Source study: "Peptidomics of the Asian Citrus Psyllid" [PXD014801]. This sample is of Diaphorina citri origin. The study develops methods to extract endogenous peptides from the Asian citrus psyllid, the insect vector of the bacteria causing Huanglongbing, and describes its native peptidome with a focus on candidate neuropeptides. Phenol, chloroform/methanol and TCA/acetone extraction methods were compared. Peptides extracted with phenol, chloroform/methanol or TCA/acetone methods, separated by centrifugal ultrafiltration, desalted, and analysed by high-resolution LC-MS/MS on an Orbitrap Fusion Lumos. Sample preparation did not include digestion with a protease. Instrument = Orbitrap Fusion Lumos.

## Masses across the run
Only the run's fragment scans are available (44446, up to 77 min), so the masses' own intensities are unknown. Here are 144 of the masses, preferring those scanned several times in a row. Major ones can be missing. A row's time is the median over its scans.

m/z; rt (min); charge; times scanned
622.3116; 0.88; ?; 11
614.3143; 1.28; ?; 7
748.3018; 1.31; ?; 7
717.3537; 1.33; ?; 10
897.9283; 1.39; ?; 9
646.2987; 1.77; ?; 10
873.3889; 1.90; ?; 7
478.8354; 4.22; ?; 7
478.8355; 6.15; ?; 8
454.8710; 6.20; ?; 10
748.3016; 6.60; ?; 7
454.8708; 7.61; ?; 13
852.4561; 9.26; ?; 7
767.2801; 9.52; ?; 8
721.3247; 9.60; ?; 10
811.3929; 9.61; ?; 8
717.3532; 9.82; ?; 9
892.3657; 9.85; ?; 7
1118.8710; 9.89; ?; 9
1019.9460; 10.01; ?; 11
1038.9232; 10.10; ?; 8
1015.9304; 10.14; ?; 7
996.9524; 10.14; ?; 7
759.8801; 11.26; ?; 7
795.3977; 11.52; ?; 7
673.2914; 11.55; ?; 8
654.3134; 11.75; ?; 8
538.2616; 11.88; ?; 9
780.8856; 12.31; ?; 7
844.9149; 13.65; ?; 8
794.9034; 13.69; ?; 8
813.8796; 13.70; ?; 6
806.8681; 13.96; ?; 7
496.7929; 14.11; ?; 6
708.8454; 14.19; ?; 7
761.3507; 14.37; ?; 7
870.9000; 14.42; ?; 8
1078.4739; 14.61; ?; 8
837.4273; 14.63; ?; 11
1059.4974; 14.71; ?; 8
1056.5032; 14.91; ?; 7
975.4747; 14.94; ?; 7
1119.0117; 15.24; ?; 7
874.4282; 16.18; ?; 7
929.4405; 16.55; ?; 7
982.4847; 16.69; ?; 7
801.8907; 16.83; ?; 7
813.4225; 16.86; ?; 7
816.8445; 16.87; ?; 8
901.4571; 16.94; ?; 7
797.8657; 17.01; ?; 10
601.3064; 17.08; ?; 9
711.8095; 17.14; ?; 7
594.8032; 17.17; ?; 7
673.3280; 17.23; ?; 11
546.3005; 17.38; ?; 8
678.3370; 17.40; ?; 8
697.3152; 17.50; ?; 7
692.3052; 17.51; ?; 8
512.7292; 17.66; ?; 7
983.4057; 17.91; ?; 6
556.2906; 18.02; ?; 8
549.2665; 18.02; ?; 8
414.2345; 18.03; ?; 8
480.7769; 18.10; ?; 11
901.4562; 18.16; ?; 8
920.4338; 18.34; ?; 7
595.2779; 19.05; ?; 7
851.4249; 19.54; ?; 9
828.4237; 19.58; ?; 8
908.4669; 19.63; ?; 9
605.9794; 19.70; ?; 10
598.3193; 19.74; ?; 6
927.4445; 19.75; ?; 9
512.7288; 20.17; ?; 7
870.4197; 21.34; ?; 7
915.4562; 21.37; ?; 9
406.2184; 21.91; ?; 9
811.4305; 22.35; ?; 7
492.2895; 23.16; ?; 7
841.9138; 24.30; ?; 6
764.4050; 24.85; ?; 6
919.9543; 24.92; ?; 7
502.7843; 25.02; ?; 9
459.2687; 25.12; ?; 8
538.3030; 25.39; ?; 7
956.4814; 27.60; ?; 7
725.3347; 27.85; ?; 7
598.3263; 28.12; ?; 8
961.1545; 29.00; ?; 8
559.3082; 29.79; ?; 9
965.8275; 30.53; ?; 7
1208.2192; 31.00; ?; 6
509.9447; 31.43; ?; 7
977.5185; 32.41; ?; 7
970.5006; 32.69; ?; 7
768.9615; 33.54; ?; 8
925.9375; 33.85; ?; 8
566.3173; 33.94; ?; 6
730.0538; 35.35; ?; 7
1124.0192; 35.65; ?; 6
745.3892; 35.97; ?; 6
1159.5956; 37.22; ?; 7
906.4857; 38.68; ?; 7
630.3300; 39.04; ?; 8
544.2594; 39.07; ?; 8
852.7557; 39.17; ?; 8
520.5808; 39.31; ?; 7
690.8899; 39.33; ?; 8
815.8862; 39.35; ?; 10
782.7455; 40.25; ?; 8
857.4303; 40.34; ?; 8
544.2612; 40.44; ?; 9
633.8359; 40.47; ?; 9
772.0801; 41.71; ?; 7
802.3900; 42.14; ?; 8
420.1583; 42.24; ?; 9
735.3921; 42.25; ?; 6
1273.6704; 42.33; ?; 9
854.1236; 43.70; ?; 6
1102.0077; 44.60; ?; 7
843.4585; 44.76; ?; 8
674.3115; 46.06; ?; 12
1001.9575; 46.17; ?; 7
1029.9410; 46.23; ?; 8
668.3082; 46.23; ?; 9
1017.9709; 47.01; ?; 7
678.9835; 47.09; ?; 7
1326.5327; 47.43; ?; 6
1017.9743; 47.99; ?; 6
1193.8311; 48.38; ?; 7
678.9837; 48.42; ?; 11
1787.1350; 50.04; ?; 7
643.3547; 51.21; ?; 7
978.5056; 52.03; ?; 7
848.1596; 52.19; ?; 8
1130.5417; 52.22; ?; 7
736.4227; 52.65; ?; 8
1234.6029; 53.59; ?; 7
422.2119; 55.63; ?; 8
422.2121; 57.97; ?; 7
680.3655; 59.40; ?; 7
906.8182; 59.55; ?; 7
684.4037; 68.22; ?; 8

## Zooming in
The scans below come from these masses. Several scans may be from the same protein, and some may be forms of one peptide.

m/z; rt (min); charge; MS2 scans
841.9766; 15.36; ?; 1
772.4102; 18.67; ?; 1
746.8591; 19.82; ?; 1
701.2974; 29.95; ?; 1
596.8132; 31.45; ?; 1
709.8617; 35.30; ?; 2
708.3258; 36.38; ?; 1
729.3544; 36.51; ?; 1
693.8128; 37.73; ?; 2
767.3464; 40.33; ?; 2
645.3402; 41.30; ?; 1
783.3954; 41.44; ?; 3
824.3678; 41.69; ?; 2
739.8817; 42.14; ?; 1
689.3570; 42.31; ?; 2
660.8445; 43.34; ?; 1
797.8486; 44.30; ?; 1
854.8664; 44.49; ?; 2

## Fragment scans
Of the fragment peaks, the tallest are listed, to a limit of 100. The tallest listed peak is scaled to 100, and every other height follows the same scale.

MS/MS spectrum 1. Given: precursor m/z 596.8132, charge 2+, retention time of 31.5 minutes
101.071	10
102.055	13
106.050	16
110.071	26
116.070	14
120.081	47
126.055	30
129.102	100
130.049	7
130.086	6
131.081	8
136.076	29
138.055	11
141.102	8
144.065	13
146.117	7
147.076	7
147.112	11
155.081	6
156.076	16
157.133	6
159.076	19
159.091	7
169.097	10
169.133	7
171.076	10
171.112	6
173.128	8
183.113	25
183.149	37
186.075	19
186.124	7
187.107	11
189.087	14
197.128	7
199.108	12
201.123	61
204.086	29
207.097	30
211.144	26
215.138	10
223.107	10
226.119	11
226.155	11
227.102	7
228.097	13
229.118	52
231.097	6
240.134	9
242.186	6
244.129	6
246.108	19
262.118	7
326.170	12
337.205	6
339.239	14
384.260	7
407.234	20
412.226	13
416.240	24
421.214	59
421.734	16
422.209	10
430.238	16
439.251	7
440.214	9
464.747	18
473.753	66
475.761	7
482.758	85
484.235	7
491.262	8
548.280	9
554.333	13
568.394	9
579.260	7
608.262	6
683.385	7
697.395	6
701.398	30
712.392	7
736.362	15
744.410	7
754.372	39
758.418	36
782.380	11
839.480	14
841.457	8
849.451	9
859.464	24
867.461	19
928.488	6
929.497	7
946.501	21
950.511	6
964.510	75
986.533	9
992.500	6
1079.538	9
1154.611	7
Possible sequences:
- LDPLKGGTFGTS (confidence 99%)
Peak assignments:
- y1, 106.050
- imm. F, 120.081
- y2-H2O, 189.087
- a2, 201.123
- y2, 207.097
- b2, 229.118
- y3-H2O, 246.108
- b3, 326.170
- int. PLK, 339.239
- b4, 439.251
- y10-H2O(2+), 473.753
- y10(2+), 482.758
- int. PLKGGT, 554.333
- y7-H2O, 608.262
- y8-H2O, 736.362
- y8, 754.372
- y9-H2O, 849.451
- y9, 867.461
- y10-H2O, 946.501
- y10, 964.510
- b10, 986.533
- y11, 1079.538

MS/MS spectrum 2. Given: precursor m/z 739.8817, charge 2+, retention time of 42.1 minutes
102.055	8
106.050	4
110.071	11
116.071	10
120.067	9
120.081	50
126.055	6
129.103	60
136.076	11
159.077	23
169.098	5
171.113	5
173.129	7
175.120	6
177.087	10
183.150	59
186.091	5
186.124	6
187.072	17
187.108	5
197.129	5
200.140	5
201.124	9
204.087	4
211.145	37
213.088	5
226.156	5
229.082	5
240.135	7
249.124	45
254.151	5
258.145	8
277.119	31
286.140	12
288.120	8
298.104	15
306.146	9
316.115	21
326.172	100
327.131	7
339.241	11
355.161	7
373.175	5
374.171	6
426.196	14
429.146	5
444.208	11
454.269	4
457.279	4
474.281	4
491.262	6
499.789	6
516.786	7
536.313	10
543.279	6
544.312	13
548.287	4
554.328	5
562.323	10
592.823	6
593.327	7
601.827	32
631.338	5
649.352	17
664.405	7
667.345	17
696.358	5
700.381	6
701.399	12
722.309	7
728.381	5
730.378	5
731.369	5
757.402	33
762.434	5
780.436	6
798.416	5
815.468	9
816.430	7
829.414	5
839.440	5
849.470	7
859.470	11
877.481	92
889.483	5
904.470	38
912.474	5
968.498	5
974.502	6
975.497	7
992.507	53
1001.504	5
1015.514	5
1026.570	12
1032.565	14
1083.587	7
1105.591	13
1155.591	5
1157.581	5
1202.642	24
Possible sequences:
- FEPLDPLKGGTFGT (confidence 99%)
Peak assignments:
- y1-H2O, 102.055
- y1, 120.067
- imm. F, 120.081
- y2-H2O, 159.077
- y2, 177.087
- a2, 249.124
- b2, 277.119
- y3-H2O, 306.146
- int. PLD, 326.172
- int. PLK, 339.241
- b3, 374.171
- int. DPLK, 454.269
- int. PLDPL, 536.313
- int. PLKGGT, 554.328
- y12-H2O(2+), 592.823
- y12-H2O(2+) isotope, 593.327
- y12(2+), 601.827
- int. PLDPLK, 664.405
- y7, 667.345
- precursor-NH3(2+), 731.369
- y9-H2O, 859.470
- y9, 877.481
- y10-H2O, 974.502
- y10-H2O isotope, 975.497
- y10, 992.507
- y11, 1105.591
- y12, 1202.642

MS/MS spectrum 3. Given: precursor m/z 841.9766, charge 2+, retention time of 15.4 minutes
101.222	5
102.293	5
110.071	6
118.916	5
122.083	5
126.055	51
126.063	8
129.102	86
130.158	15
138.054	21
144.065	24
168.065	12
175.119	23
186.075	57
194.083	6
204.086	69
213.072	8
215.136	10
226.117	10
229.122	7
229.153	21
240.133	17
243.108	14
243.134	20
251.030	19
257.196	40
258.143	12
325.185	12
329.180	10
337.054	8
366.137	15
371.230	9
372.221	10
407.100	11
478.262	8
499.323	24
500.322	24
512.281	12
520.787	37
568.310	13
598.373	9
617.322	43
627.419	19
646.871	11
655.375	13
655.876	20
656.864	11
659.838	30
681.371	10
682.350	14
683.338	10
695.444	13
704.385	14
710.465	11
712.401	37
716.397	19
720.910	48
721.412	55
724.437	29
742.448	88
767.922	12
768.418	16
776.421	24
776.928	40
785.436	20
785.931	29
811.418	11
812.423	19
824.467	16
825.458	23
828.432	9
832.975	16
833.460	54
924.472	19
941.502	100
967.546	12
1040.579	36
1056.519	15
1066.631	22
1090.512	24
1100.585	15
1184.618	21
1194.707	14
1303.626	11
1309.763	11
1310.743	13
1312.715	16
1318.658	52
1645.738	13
Possible sequences:
- LEKKKDPQVKDNQL (confidence 99%)
Peak assignments:
- a2, 215.136
- b2, 243.134
- int. PQV, 325.185
- b3, 371.230
- int. KKD, 372.221
- b4, 499.323
- int. KKKD, 500.322
- int. PQVKD, 568.310
- y5, 617.322
- b5, 627.419
- b11-NH3(2+), 646.871
- b11(2+), 655.375
- y11(2+), 656.864
- int. PQVKDN, 682.350
- b12(2+), 712.401
- y6, 716.397
- y12(2+), 720.910
- y12(2+) isotope, 721.412
- b6-H2O, 724.437
- b6, 742.448
- b13-NH3(2+), 767.922
- b13-NH3(2+) isotope, 768.418
- b13(2+), 776.421
- y13-NH3(2+), 776.928
- y13(2+), 785.436
- y13(2+) isotope, 785.931
- precursor-H2O(2+), 832.975
- precursor-NH3(2+), 833.460
- y8-NH3, 924.472
- y8, 941.502
- b8, 967.546
- y9, 1056.519
- b9, 1066.631
- y10, 1184.618
- b10, 1194.707
- b11, 1309.763
- y11, 1312.715

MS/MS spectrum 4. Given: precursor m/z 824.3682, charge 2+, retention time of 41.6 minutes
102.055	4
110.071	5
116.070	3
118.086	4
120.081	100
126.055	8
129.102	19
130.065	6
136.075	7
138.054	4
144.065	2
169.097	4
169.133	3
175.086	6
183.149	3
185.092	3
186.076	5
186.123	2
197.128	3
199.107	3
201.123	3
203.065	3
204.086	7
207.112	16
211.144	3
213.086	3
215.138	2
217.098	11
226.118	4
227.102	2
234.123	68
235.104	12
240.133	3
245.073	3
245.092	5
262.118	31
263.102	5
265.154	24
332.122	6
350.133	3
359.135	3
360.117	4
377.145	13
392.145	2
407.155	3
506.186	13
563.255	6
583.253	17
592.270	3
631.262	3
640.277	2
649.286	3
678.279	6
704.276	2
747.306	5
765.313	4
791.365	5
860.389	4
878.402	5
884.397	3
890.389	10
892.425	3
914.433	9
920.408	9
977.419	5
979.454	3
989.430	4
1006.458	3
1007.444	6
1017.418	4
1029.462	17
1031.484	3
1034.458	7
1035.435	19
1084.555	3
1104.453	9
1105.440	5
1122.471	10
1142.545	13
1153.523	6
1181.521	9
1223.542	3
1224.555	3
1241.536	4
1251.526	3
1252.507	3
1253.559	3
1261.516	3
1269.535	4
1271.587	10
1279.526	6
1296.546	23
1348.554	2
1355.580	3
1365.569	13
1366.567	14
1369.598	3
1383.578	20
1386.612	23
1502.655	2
Possible sequences:
- NFDEIDRSGFDSFV (confidence 99%)
Peak assignments:
- imm. E, 102.055
- y1, 118.086
- imm. F, 120.081
- int. DS, 203.065
- a2, 234.123
- b2-NH3, 245.092
- b2, 262.118
- int. FD, 263.102
- y2, 265.154
- int. FDS-H2O, 332.122
- int. FDS, 350.133
- b3-H2O, 359.135
- b3-NH3, 360.117
- b3, 377.145
- int. FDE, 392.145
- int. SGFD, 407.155
- b4, 506.186
- y8, 914.433
- a9, 1006.458
- b9-NH3, 1017.418
- y9, 1029.462
- b9, 1034.458
- y10, 1142.545
- a10, 1153.523
- b10, 1181.521
- y11, 1271.587
- b11-NH3, 1279.526
- b11, 1296.546
- a12, 1355.580
- b12-H2O, 1365.569
- b12-H2O isotope, 1366.567
- y12-NH3, 1369.598
- b12, 1383.578
- y12, 1386.612

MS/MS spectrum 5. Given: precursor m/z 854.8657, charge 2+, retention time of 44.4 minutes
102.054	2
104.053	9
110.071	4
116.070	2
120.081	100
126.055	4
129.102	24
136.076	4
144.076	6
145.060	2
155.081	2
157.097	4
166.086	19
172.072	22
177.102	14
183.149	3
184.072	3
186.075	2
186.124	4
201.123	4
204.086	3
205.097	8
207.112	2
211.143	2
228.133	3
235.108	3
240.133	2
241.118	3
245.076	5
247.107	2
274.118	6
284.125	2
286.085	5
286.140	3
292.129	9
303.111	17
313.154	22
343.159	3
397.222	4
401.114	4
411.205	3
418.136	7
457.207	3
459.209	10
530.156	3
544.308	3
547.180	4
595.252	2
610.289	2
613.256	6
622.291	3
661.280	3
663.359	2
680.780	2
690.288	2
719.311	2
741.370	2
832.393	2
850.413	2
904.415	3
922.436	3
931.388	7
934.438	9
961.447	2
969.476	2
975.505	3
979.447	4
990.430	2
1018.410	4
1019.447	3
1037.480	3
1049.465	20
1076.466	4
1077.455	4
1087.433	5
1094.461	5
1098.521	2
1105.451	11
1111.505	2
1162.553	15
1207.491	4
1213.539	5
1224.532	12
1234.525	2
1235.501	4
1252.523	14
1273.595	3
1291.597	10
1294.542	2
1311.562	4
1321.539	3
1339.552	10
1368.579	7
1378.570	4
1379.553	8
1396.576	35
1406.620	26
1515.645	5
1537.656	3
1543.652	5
Possible sequences:
- NGMDEIDRSSFSGFF (confidence 99%)
Peak assignments:
- imm. E, 102.054
- imm. M, 104.053
- imm. F, 120.081
- a2, 144.076
- int. SG, 145.060
- y1, 166.086
- b2, 172.072
- int. GF-CO, 177.102
- int. GF, 205.097
- int. SF-CO, 207.112
- int. SF, 235.108
- int. DE, 245.076
- int. FSG-H2O, 274.118
- b3-NH3, 286.085
- int. FSG, 292.129
- b3, 303.111
- y2, 313.154
- b4-NH3, 401.114
- b4, 418.136
- y4, 457.207
- y8-NH3(2+), 459.209
- b5-NH3, 530.156
- b5, 547.180
- b12-H2O(2+), 661.280
- b8, 931.388
- y8, 934.438
- y9, 1049.465
- a10, 1077.455
- b10, 1105.451
- y10, 1162.553
- a11, 1224.532
- b11-NH3, 1235.501
- b11, 1252.523
- y11, 1291.597
- a12, 1311.562
- b12-H2O, 1321.539
- b12, 1339.552
- a13, 1368.579
- b13-H2O, 1378.570
- b13-NH3, 1379.553
- b13, 1396.576
- y12, 1406.620
- a14, 1515.645
- y13, 1537.656
- b14, 1543.652

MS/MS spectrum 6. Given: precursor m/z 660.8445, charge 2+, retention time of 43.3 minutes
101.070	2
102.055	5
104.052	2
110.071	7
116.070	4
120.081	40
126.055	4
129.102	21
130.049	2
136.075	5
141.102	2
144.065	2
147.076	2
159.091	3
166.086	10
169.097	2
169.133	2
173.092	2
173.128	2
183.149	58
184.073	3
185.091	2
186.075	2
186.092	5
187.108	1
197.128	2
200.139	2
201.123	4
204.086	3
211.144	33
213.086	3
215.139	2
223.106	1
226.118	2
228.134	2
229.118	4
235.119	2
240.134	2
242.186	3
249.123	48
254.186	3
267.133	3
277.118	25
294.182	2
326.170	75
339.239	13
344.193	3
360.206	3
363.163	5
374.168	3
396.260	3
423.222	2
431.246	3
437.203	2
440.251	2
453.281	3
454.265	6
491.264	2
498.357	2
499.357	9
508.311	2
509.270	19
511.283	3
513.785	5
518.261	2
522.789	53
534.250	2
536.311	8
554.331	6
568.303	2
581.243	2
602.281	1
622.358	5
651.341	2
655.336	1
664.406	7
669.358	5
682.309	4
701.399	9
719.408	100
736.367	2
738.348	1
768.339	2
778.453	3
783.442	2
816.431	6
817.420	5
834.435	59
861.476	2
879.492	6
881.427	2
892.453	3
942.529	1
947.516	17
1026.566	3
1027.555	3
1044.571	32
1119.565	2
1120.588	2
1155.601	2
Compared with scan 2, the neutral mass is about 158.07 Da lighter. The peaks in common include scan 2's b2 and b3. Moved by the same mass: scan 2's y7 to 509.270 (y5 here), y9 to 719.408 (y7 here), y10 to 834.435 (y8 here), y11 to 947.516 (y9 here), y12 to 1044.571 (y10 here).
Possible sequences:
- FEPLDPLKGGTF (confidence 99%)
Peak assignments:
- imm. E, 102.055
- imm. F, 120.081
- y1, 166.086
- int. PL-CO, 183.149
- int. DP-CO, 185.091
- int. LD-CO, 201.123
- int. PL, 211.144
- int. DP, 213.086
- int. LD, 229.118
- int. LK, 242.186
- a2, 249.123
- y2, 267.133
- b2, 277.118
- int. PLD, 326.170
- int. PLK, 339.239
- int. KGGT, 344.193
- y7(2+), 360.206
- y4-H2O, 363.163
- b3, 374.168
- int. PLKG, 396.260
- int. PLDP, 423.222
- int. PLKGG, 453.281
- int. DPLK, 454.265
- y5-H2O, 491.264
- y5, 509.270
- y10-H2O(2+), 513.785
- y10(2+), 522.789
- int. PLDPL, 536.311
- int. PLKGGT, 554.331
- b5, 602.281
- y6, 622.358
- int. PLDPLK, 664.406
- y7-H2O, 701.399
- y7, 719.408
- y8-H2O, 816.431
- y8, 834.435
- y9, 947.516
- y10-H2O, 1026.566
- y10, 1044.571
- b11, 1155.601

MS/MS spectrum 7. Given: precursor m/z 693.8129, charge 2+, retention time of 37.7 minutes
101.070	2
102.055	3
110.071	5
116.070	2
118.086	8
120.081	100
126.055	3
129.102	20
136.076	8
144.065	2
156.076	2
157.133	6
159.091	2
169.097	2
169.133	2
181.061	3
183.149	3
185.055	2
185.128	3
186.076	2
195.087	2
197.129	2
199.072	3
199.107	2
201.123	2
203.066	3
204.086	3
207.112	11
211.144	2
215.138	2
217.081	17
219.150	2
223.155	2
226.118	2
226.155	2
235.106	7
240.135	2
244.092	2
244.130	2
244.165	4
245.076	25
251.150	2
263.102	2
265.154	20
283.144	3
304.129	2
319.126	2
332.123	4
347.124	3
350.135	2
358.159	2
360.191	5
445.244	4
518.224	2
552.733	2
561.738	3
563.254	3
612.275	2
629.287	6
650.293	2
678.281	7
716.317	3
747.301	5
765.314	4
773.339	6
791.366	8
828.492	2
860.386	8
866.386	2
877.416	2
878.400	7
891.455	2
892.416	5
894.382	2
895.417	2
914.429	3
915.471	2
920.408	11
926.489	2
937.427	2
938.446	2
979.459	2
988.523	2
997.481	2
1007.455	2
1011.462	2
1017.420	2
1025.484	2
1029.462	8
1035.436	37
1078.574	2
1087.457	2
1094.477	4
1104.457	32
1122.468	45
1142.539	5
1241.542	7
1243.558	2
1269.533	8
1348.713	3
Compared with scan 4, this peptide measures about 261.11 Da lighter. Recurring here: scan 4's y1, y2, y8, y9 and y10. Shifted by that mass: scan 4's b4 to 245.076 (b2 here), b9 to 773.339 (b7 here), b10 to 920.408 (b8 here), b11 to 1035.436 (b9 here), b12 to 1122.468 (b10 here).
Possible sequences:
- DEIDRSGFDSFV (confidence 99%)
Peak assignments:
- imm. E, 102.055
- y1, 118.086
- imm. F, 120.081
- int. DS-H2O, 185.055
- int. DS, 203.066
- int. SF-CO, 207.112
- a2, 217.081
- int. SF, 235.106
- b2, 245.076
- int. FD, 263.102
- y2, 265.154
- int. FDS-H2O, 332.123
- int. FDS, 350.135
- b3, 358.159
- b9(2+), 518.224
- b10-H2O(2+), 552.733
- b10(2+), 561.738
- b5, 629.287
- b6, 716.317
- b7, 773.339
- a8, 892.416
- y8, 914.429
- b8, 920.408
- b9-H2O, 1017.420
- y9, 1029.462
- b9, 1035.436
- a10, 1094.477
- b10-H2O, 1104.457
- b10, 1122.468
- y10, 1142.539
- a11, 1241.542
- b11, 1269.533

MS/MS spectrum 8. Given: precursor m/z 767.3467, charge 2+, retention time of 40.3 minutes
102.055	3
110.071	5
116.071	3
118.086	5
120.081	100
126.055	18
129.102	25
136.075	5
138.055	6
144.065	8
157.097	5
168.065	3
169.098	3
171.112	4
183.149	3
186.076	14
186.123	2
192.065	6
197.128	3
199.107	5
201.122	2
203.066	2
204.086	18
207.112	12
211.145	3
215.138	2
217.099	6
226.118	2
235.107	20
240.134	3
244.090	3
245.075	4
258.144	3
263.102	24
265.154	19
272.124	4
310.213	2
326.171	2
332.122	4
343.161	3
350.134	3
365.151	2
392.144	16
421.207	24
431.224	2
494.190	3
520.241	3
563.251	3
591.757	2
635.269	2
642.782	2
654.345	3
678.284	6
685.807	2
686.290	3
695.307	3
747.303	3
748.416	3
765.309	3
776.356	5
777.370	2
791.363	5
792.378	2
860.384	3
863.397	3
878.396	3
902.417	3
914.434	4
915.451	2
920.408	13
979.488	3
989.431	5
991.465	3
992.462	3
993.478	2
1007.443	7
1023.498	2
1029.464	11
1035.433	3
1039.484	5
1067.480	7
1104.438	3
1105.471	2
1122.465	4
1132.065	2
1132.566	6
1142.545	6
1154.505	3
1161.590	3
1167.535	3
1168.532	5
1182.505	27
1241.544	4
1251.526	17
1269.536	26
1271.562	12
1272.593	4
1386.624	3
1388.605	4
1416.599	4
Compared with scan 4, the neutral mass is about 114.04 Da lighter. The peaks in common include that scan's y1, y2, y8, y9, y10 and y12. Shifted by that mass: scan 4's b3 to 263.102 (b2 here), b4 to 392.144 (b3 here), b9 to 920.408 (b8 here), b10 to 1067.480 (b9 here), b11 to 1182.505 (b10 here).
Possible sequences:
- FDEIDRSGFDSFV (confidence 99%)
Peak assignments:
- imm. E, 102.055
- y1, 118.086
- imm. F, 120.081
- int. DS, 203.066
- a2, 235.107
- int. DE, 245.075
- b2, 263.102
- y2, 265.154
- int. FDS-H2O, 332.122
- int. FDS, 350.134
- b3, 392.144
- b10(2+), 591.757
- b11(2+), 635.269
- b6, 776.356
- y8, 914.434
- b8, 920.408
- y9, 1029.464
- a9, 1039.484
- b9, 1067.480
- y10, 1142.545
- a10, 1154.505
- b10, 1182.505
- a11, 1241.544
- b11-H2O, 1251.526
- b11, 1269.536
- y12, 1386.624
- a12, 1388.605
- b12, 1416.599

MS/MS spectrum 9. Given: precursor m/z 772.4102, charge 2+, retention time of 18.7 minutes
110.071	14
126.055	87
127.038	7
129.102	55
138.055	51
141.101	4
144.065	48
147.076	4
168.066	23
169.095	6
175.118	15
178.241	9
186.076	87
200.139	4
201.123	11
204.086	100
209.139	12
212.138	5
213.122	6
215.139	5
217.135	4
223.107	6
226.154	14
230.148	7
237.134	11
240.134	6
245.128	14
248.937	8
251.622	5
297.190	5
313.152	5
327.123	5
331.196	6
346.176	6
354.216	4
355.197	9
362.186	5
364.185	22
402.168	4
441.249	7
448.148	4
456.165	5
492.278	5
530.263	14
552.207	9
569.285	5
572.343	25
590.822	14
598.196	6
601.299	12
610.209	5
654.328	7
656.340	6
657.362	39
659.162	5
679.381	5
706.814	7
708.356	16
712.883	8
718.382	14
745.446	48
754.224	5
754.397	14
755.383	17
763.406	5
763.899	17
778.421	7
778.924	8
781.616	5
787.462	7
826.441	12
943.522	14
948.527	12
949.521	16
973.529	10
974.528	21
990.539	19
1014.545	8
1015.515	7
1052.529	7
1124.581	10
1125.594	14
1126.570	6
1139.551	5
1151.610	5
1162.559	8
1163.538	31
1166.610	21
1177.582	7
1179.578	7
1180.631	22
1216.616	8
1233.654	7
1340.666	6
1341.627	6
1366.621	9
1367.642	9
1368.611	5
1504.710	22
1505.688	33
Possible sequences:
- KAQSDAPKPEKPFT (confidence 90%)
Peak assignments:
- b2, 200.139
- y3-H2O, 346.176
- y3, 364.185
- y4, 492.278
- b5, 530.263
- b11(2+), 590.822
- b6, 601.299
- y13(2+), 708.356
- b13(2+), 712.883
- y6, 718.382
- precursor-H2O(2+), 763.406
- precursor-NH3(2+), 763.899
- b8, 826.441
- y8, 943.522
- y9, 1014.545
- b10, 1052.529
- b11, 1180.631
- y11, 1216.616

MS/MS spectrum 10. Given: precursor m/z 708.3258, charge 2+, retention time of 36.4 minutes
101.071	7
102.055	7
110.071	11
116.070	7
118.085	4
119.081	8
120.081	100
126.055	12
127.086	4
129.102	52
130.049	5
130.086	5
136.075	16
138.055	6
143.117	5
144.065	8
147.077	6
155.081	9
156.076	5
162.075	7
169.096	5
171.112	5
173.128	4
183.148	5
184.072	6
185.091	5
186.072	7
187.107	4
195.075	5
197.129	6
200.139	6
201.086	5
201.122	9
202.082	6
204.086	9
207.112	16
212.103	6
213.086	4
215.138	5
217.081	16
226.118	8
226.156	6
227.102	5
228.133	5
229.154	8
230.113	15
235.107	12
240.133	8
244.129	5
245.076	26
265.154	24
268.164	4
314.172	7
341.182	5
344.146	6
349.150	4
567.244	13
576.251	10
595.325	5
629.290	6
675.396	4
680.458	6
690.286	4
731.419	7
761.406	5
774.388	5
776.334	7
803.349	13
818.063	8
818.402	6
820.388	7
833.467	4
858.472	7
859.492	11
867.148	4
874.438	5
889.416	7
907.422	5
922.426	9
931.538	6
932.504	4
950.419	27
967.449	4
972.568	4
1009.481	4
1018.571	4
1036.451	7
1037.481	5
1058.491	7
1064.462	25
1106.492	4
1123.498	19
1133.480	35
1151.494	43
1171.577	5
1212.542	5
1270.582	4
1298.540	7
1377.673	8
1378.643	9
Possible sequences:
- DEIDRSSFNSFV (confidence 99%)
Peak assignments:
- imm. E, 102.055
- y1, 118.085
- imm. F, 120.081
- a2, 217.081
- b2, 245.076
- y2, 265.154
- int. SFN, 349.150
- b10-H2O(2+), 567.244
- b10(2+), 576.251
- b5, 629.290
- b7, 803.349
- a8, 922.426
- b8, 950.419
- y9, 1058.491
- b9, 1064.462
- a10, 1123.498
- b10-H2O, 1133.480
- b10, 1151.494
- y10, 1171.577

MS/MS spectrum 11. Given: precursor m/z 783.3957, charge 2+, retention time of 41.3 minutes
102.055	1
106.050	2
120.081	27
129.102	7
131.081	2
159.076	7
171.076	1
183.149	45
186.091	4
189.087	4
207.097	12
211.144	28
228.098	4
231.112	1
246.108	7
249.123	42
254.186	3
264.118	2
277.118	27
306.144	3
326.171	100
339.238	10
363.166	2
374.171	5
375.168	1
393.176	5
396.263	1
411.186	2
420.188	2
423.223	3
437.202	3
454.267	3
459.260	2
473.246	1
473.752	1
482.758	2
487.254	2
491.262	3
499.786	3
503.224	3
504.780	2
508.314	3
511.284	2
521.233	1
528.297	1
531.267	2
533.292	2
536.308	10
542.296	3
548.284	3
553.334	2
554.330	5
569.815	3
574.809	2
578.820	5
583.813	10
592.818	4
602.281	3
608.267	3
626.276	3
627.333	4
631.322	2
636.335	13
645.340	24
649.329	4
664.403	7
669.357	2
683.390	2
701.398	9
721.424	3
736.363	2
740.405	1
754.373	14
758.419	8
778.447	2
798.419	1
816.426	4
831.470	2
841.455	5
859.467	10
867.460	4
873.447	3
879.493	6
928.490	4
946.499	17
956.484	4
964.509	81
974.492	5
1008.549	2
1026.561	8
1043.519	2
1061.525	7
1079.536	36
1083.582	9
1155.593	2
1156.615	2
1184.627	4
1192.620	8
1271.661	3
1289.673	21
Compared with scan 2, this peptide measures about 87.03 Da heavier. Shared peaks include that scan's b2 and b3. Shifted by that mass: that scan's y1 to 207.097 (y2 here), y2 to 264.118 (y3 here), y7 to 754.373 (y8 here), y9 to 964.509 (y10 here), y10 to 1079.536 (y11 here).
Possible sequences:
- FEPLDPLKGGTFGTS (confidence 99%)
Peak assignments:
- imm. E, 102.055
- y1, 106.050
- imm. F, 120.081
- int. GT-CO, 131.081
- int. GT, 159.076
- int. PL-CO, 183.149
- y2-H2O, 189.087
- y2, 207.097
- int. PL, 211.144
- y3-H2O, 246.108
- a2, 249.123
- y3, 264.118
- b2, 277.118
- int. GTF, 306.144
- int. PLD, 326.171
- int. PLK, 339.238
- int. GGTF, 363.166
- b3, 374.171
- y4-H2O, 393.176
- int. PLKG, 396.263
- y4, 411.186
- int. PLDP, 423.223
- int. DPLK, 454.267
- a4, 459.260
- y10-H2O(2+), 473.752
- y10(2+), 482.758
- b4, 487.254
- y11-H2O(2+), 531.267
- int. PLDPL, 536.308
- int. PLKGGT, 554.330
- b5, 602.281
- y7-H2O, 608.267
- y7, 626.276
- y13-H2O(2+), 636.335
- y13(2+), 645.340
- int. PLDPLK, 664.403
- y8-H2O, 736.363
- y8, 754.373
- y9, 867.460
- y10-H2O, 946.499
- y10, 964.509
- y11-H2O, 1061.525
- y11, 1079.536
- b11, 1155.593
- y12, 1192.620
- y13-H2O, 1271.661
- y13, 1289.673

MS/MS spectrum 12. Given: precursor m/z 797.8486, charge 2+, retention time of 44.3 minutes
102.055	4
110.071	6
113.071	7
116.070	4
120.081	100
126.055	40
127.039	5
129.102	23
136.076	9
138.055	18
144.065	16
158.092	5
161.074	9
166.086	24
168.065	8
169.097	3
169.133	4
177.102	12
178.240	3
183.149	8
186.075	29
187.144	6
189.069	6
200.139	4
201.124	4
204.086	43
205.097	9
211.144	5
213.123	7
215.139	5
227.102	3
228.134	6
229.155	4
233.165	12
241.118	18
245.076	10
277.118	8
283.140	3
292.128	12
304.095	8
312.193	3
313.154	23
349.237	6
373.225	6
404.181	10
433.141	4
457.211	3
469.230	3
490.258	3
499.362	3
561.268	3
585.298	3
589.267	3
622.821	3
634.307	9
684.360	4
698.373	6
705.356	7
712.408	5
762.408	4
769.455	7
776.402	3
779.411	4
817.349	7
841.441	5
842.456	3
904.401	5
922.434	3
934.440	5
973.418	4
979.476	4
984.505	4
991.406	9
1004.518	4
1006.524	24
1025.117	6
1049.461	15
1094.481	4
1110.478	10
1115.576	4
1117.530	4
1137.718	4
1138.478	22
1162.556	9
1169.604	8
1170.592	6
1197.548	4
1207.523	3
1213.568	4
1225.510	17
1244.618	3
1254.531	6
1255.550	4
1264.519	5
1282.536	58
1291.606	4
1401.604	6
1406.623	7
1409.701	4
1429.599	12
Compared with scan 5, this peptide measures about 114.03 Da lighter. Shared peaks include that scan's y1, y2, y4, y8, y9, y10, y11 and y12. Shifted by that mass: scan 5's b4 to 304.095 (b3 here), b5 to 433.141 (b4 here), b8 to 817.349 (b7 here), b10 to 991.406 (b9 here), b11 to 1138.478 (b10 here).
Possible sequences:
- GMDEIDRSSFSGFF (confidence 99%)
Peak assignments:
- imm. E, 102.055
- imm. F, 120.081
- a2, 161.074
- y1, 166.086
- b2, 189.069
- int. FSG, 292.128
- b3, 304.095
- y2, 313.154
- b4, 433.141
- y4, 457.211
- b7, 817.349
- y8, 934.440
- b9-H2O, 973.418
- b9, 991.406
- y9, 1049.461
- b10, 1138.478
- y10, 1162.556
- b11, 1225.510
- a12, 1254.531
- b12-H2O, 1264.519
- b12, 1282.536
- y11, 1291.606
- a13, 1401.604
- y12, 1406.623
- b13, 1429.599

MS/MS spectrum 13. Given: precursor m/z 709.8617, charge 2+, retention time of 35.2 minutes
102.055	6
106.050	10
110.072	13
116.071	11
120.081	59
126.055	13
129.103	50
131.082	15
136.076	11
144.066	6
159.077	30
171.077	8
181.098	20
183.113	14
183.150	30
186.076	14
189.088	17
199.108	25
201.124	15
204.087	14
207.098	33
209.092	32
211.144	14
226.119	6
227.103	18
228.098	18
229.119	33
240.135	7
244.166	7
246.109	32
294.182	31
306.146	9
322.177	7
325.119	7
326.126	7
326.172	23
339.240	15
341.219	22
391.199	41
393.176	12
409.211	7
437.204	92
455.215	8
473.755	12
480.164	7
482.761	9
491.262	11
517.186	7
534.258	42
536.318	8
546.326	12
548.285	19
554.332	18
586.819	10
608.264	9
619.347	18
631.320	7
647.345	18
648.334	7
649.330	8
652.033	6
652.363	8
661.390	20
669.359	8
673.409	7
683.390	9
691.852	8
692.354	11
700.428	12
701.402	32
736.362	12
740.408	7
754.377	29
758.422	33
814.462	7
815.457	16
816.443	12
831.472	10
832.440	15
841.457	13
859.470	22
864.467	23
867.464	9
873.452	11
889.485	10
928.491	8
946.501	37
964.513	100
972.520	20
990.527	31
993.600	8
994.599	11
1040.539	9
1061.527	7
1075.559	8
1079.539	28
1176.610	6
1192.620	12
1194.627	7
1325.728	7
Against scan 11, the neutral mass is about 147.07 Da lighter. Recurring here: that scan's y1, y2, y8, y9, y10, y10(2+), y11 and y12. Shifted by that mass: scan 11's b3 to 227.103 (b2 here), b5 to 455.215 (b4 here).
Possible sequences:
- EPLDPLKGGTFGTS (confidence 99%)
Peak assignments:
- a1, 102.055
- y1, 106.050
- imm. F, 120.081
- int. GT-CO, 131.082
- int. GT, 159.077
- int. PL-CO, 183.150
- y2-H2O, 189.088
- a2, 199.108
- int. LD-CO, 201.124
- y2, 207.098
- b2-H2O, 209.092
- int. PL, 211.144
- b2, 227.103
- int. LD, 229.119
- y3-H2O, 246.109
- int. GTF, 306.146
- b3-H2O, 322.177
- int. PLD, 326.172
- int. PLK, 339.240
- y4-H2O, 393.176
- b4-H2O, 437.204
- b4, 455.215
- y10-H2O(2+), 473.755
- y10(2+), 482.761
- b5-H2O, 534.258
- int. PLKGGT, 554.332
- y7-H2O, 608.264
- b6-H2O, 647.345
- b13-H2O(2+), 648.334
- y8-H2O, 736.362
- y8, 754.377
- y9, 867.464
- b9-H2O, 889.485
- y10-H2O, 946.501
- y10, 964.513
- b10-H2O, 990.527
- y11-H2O, 1061.527
- y11, 1079.539
- y12, 1192.620
- b12-H2O, 1194.627

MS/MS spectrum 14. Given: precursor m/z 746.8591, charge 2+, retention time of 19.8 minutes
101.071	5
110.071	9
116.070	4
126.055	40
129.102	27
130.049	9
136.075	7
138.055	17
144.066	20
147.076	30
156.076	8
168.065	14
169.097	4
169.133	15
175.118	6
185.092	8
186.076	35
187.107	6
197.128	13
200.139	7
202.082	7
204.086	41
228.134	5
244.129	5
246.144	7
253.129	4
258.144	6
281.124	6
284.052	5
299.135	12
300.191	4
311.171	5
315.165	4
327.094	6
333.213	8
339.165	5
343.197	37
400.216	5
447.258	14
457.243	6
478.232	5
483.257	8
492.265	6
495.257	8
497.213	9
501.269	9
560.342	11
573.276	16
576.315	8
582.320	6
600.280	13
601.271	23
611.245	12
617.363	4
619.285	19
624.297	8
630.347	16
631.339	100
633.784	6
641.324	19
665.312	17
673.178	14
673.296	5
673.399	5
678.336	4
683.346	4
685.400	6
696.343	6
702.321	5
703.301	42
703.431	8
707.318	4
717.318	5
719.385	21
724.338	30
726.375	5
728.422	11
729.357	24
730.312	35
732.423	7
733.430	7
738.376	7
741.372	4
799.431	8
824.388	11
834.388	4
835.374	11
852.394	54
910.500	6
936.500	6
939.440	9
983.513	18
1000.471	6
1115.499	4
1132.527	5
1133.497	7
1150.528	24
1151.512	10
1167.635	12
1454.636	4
Possible sequences:
- SSGHQNIQPSNPVQ (confidence 99%)
Peak assignments:
- imm. Q, 101.071
- imm. H, 110.071
- y1-NH3, 130.049
- y1, 147.076
- y2-H2O, 228.134
- y2, 246.144
- int. PSN-H2O, 281.124
- int. PSN, 299.135
- int. NPV, 311.171
- y3, 343.197
- y4, 457.243
- int. PSNPV, 495.257
- b5, 497.213
- b6, 611.245
- b12(2+), 624.297
- y6, 641.324
- b13-NH3(2+), 665.312
- a7, 696.343
- b7-NH3, 707.318
- b7, 724.338
- b8-H2O, 834.388
- b8-NH3, 835.374
- b8, 852.394
- b11-H2O, 1132.527
- b11-NH3, 1133.497
- b11, 1150.528

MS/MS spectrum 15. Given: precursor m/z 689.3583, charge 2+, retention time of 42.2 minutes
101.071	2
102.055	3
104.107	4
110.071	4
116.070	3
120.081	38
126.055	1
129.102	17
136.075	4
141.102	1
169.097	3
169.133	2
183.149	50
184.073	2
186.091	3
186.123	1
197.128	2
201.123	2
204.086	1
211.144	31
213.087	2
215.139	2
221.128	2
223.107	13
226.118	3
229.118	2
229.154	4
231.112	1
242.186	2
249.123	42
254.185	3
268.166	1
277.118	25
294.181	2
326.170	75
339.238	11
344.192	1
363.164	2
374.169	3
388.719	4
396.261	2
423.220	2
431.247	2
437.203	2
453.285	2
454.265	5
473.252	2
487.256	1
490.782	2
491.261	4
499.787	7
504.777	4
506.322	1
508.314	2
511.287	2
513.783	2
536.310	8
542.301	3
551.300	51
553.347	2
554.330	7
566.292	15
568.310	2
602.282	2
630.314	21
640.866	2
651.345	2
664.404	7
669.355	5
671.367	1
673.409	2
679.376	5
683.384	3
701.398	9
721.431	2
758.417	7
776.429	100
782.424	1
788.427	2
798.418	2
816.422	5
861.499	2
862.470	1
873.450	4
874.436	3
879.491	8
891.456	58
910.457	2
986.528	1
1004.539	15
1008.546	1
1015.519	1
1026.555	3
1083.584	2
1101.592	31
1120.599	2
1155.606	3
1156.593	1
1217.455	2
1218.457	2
Against scan 6, the neutral mass is about 57.03 Da heavier. Shared peaks include scan 6's b2, b3, b5 and b11. Moved by the same mass, divided by the ion's charge: that scan's y1 to 223.107 (y2 here), y5 to 566.292 (y6 here), y6 to 679.376 (y7 here), y7 to 776.429 (y8 here), y7(2+) to 388.719 (y8(2+) here).
Possible sequences:
- FEPLDPLKGGTFG (confidence 99%)
Peak assignments:
- imm. E, 102.055
- imm. F, 120.081
- int. PL-CO, 183.149
- int. KG, 186.123
- int. LD-CO, 201.123
- int. PL, 211.144
- int. DP, 213.087
- y2, 223.107
- int. LD, 229.118
- int. LK, 242.186
- a2, 249.123
- b2, 277.118
- int. PLD, 326.170
- int. PLK, 339.238
- int. KGGT, 344.192
- y4-H2O, 363.164
- b3, 374.169
- y8(2+), 388.719
- int. PLKG, 396.261
- int. PLDP, 423.220
- int. PLKGG, 453.285
- int. DPLK, 454.265
- b4, 487.256
- int. PLDPL, 536.310
- y11(2+), 551.300
- int. PLKGGT, 554.330
- y6, 566.292
- b5, 602.282
- int. PLDPLK, 664.404
- y7, 679.376
- y8-H2O, 758.417
- y8, 776.429
- y9-H2O, 873.450
- y9-NH3, 874.436
- y9, 891.456
- y10-H2O, 986.528
- y10, 1004.539
- y11-H2O, 1083.584
- y11, 1101.592
- b11, 1155.606

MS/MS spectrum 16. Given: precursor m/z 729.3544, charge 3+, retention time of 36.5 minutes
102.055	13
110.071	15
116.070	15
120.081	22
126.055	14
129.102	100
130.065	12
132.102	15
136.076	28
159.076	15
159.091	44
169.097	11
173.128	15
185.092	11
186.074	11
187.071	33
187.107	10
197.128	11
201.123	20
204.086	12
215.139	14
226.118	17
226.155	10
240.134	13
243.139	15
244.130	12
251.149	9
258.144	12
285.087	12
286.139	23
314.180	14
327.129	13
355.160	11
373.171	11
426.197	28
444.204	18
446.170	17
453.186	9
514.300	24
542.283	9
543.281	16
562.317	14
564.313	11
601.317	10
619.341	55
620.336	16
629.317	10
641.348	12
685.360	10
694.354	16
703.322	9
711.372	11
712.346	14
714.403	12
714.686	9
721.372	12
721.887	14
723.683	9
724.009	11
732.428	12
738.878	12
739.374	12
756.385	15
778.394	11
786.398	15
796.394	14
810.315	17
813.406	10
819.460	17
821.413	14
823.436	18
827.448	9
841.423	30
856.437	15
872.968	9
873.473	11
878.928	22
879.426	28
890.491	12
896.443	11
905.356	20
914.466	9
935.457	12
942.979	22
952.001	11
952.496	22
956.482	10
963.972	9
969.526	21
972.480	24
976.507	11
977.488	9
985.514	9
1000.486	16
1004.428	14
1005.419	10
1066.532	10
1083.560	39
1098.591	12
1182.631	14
Possible sequences:
- WDKDASSDVVNKFRNYEI (confidence 99%)
Peak assignments:
- imm. E, 102.055
- imm. F, 120.081
- y1, 132.102
- imm. Y, 136.076
- imm. W, 159.091
- b8(2+), 453.186
- y8(2+), 542.283
- y10(2+), 641.348
- y5, 694.354
- precursor-NH3(3+), 723.683
- y14(2+), 821.413
- y6, 841.423
- y15(2+), 878.928
- y15(2+) isotope, 879.426
- b8, 905.356
- y16(2+), 942.979
- y7-NH3, 952.496
- y7, 969.526
- y17(2+), 1000.486
- b9, 1004.428
- y8-NH3, 1066.532
- y8, 1083.560
- y9, 1182.631

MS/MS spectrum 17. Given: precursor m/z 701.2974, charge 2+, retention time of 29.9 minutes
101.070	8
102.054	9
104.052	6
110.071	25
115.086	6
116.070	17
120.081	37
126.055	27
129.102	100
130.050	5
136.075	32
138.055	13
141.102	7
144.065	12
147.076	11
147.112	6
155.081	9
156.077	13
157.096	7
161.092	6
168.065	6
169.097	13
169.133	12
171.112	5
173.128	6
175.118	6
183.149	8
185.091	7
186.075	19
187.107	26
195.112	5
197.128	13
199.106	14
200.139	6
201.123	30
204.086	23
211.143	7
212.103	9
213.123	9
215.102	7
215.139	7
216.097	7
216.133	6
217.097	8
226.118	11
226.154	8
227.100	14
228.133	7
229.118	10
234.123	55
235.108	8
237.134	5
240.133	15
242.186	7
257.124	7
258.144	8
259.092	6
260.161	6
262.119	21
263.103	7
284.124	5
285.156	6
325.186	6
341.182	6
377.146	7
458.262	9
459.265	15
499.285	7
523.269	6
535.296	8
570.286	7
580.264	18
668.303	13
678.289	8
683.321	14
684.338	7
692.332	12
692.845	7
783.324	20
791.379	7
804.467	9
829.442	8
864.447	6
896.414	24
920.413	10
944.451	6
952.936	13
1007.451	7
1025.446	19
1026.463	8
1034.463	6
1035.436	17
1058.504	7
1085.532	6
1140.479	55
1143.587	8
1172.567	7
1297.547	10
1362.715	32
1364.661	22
Against scan 4, the neutral mass is about 246.14 Da lighter. The peaks in common include scan 4's b2, b3 and b9. Moved by the same mass: that scan's y8 to 668.303 (y6 here), y9 to 783.324 (y7 here), y10 to 896.414 (y8 here), y11 to 1025.446 (y9 here), y12 to 1140.479 (y10 here).
Possible sequences:
- NFDEIDRSGFDS (confidence 99%)
Peak assignments:
- imm. E, 102.054
- imm. F, 120.081
- a2, 234.123
- b2, 262.119
- b3, 377.146
- y6, 668.303
- y7, 783.324
- y8, 896.414
- y9-H2O, 1007.451
- y9, 1025.446
- b9, 1034.463
- y10, 1140.479

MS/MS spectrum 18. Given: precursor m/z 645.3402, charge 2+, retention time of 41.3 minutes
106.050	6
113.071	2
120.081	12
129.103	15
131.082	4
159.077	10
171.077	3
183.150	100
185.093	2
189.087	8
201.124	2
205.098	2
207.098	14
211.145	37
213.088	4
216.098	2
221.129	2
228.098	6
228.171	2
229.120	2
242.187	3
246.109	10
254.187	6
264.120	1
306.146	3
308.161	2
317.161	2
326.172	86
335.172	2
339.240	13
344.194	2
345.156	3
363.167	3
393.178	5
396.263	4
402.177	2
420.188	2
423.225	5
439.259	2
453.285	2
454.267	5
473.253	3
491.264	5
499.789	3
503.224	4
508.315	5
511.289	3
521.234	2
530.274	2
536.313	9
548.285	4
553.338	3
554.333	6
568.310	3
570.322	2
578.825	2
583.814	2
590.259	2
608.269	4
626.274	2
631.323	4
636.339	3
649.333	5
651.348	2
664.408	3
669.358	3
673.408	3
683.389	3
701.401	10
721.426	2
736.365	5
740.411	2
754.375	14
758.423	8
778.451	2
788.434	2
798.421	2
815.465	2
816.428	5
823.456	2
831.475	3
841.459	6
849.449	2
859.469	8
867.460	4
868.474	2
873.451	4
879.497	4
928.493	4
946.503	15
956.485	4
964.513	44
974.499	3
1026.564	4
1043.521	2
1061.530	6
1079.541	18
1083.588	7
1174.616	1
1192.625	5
Relative to scan 1, this peptide measures about 97.05 Da heavier. Shared peaks include scan 1's y1, y2, y8, y9, y10 and y11. Moved by the same mass: that scan's b2 to 326.172 (b3 here), b3 to 423.225 (b4 here), b4 to 536.313 (b5 here), b10 to 1083.588 (b11 here).
Possible sequences:
- PLDPLKGGTFGTS (confidence 99%)
Peak assignments:
- y1, 106.050
- imm. F, 120.081
- int. GT-CO, 131.082
- int. GT, 159.077
- a2, 183.150
- int. DP-CO, 185.093
- y2-H2O, 189.087
- int. LD-CO, 201.124
- int. FG, 205.098
- y2, 207.098
- b2, 211.145
- int. DP, 213.088
- int. GGT, 216.098
- int. LD, 229.120
- int. LK, 242.187
- y3-H2O, 246.109
- y3, 264.120
- int. GTF, 306.146
- b3-H2O, 308.161
- b3, 326.172
- int. PLK, 339.240
- int. KGGT, 344.194
- int. GGTF, 363.167
- y4-H2O, 393.178
- int. PLKG, 396.263
- b4, 423.225
- int. LDPL, 439.259
- int. PLKGG, 453.285
- int. DPLK, 454.267
- a5, 508.315
- b5, 536.313
- int. PLKGGT, 554.333
- b12-H2O(2+), 583.814
- y7-H2O, 608.269
- y7, 626.274
- precursor-H2O(2+), 636.339
- b6, 664.408
- b7, 721.426
- y8-H2O, 736.365
- y8, 754.375
- b8, 778.451
- y9-H2O, 849.449
- y9, 867.460
- b9, 879.497
- y10-H2O, 946.503
- y10, 964.513
- b10, 1026.564
- y11-H2O, 1061.530
- y11, 1079.541
- b11, 1083.588
- y12-H2O, 1174.616
- y12, 1192.625

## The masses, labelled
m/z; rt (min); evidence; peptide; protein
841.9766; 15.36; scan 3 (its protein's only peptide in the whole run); LEKKKDPQVKDNQL; Neprilysin-1-like (A0A3Q0J0M1) (rests on one peptide)
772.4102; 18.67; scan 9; KAQSDAPKPEKPFT; STI1 domain-containing protein (A0A1S3CZD9)
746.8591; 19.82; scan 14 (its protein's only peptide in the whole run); SSGHQNIQPSNPVQ; ATP-dependent RNA helicase glh-2-like (A0A3Q0IQR1) (rests on one peptide)
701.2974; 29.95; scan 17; NFDEIDRSGFDS; Neuropeptide PDF (A0A2U9PFS5)
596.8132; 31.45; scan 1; LDPLKGGTFGTS; Neuropeptide PDF (A0A2U9PFS5)
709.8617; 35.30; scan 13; EPLDPLKGGTFGTS; Neuropeptide PDF (A0A2U9PFS5)
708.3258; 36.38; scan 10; DEIDRSSFNSFV; Neuropeptide PDF (A0A2U9PFS5)
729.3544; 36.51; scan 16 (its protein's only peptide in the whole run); WDKDASSDVVNKFRNYEI; J domain-containing protein (A0A1S3D6T6) (rests on one peptide)
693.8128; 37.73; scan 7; DEIDRSGFDSFV; Neuropeptide PDF (A0A2U9PFS5)
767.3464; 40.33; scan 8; FDEIDRSGFDSFV; Neuropeptide PDF (A0A2U9PFS5)
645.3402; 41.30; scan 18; PLDPLKGGTFGTS; Neuropeptide PDF (A0A2U9PFS5)
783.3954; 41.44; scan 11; FEPLDPLKGGTFGTS; Neuropeptide PDF (A0A2U9PFS5)
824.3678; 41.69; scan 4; NFDEIDRSGFDSFV; Neuropeptide PDF (A0A2U9PFS5)
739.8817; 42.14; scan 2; FEPLDPLKGGTFGT; Neuropeptide PDF (A0A2U9PFS5)
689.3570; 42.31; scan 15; FEPLDPLKGGTFG; Neuropeptide PDF (A0A2U9PFS5)
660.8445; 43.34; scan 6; FEPLDPLKGGTF; Neuropeptide PDF (A0A2U9PFS5)
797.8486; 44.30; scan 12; GMDEIDRSSFSGFF; Neuropeptide PDF (A0A2U9PFS5)
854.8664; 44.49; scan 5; NGMDEIDRSSFSGFF; Neuropeptide PDF (A0A2U9PFS5)

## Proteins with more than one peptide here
- Scans 1, 2, 4, 5, 6, 7, 8, 10, 11, 12, 13, 15, 17 and 18: 14 peptides of Neuropeptide PDF (A0A2U9PFS5). These scans cover residues 87-101, 104-118, 122-135 and 140-151 of its 164 residues.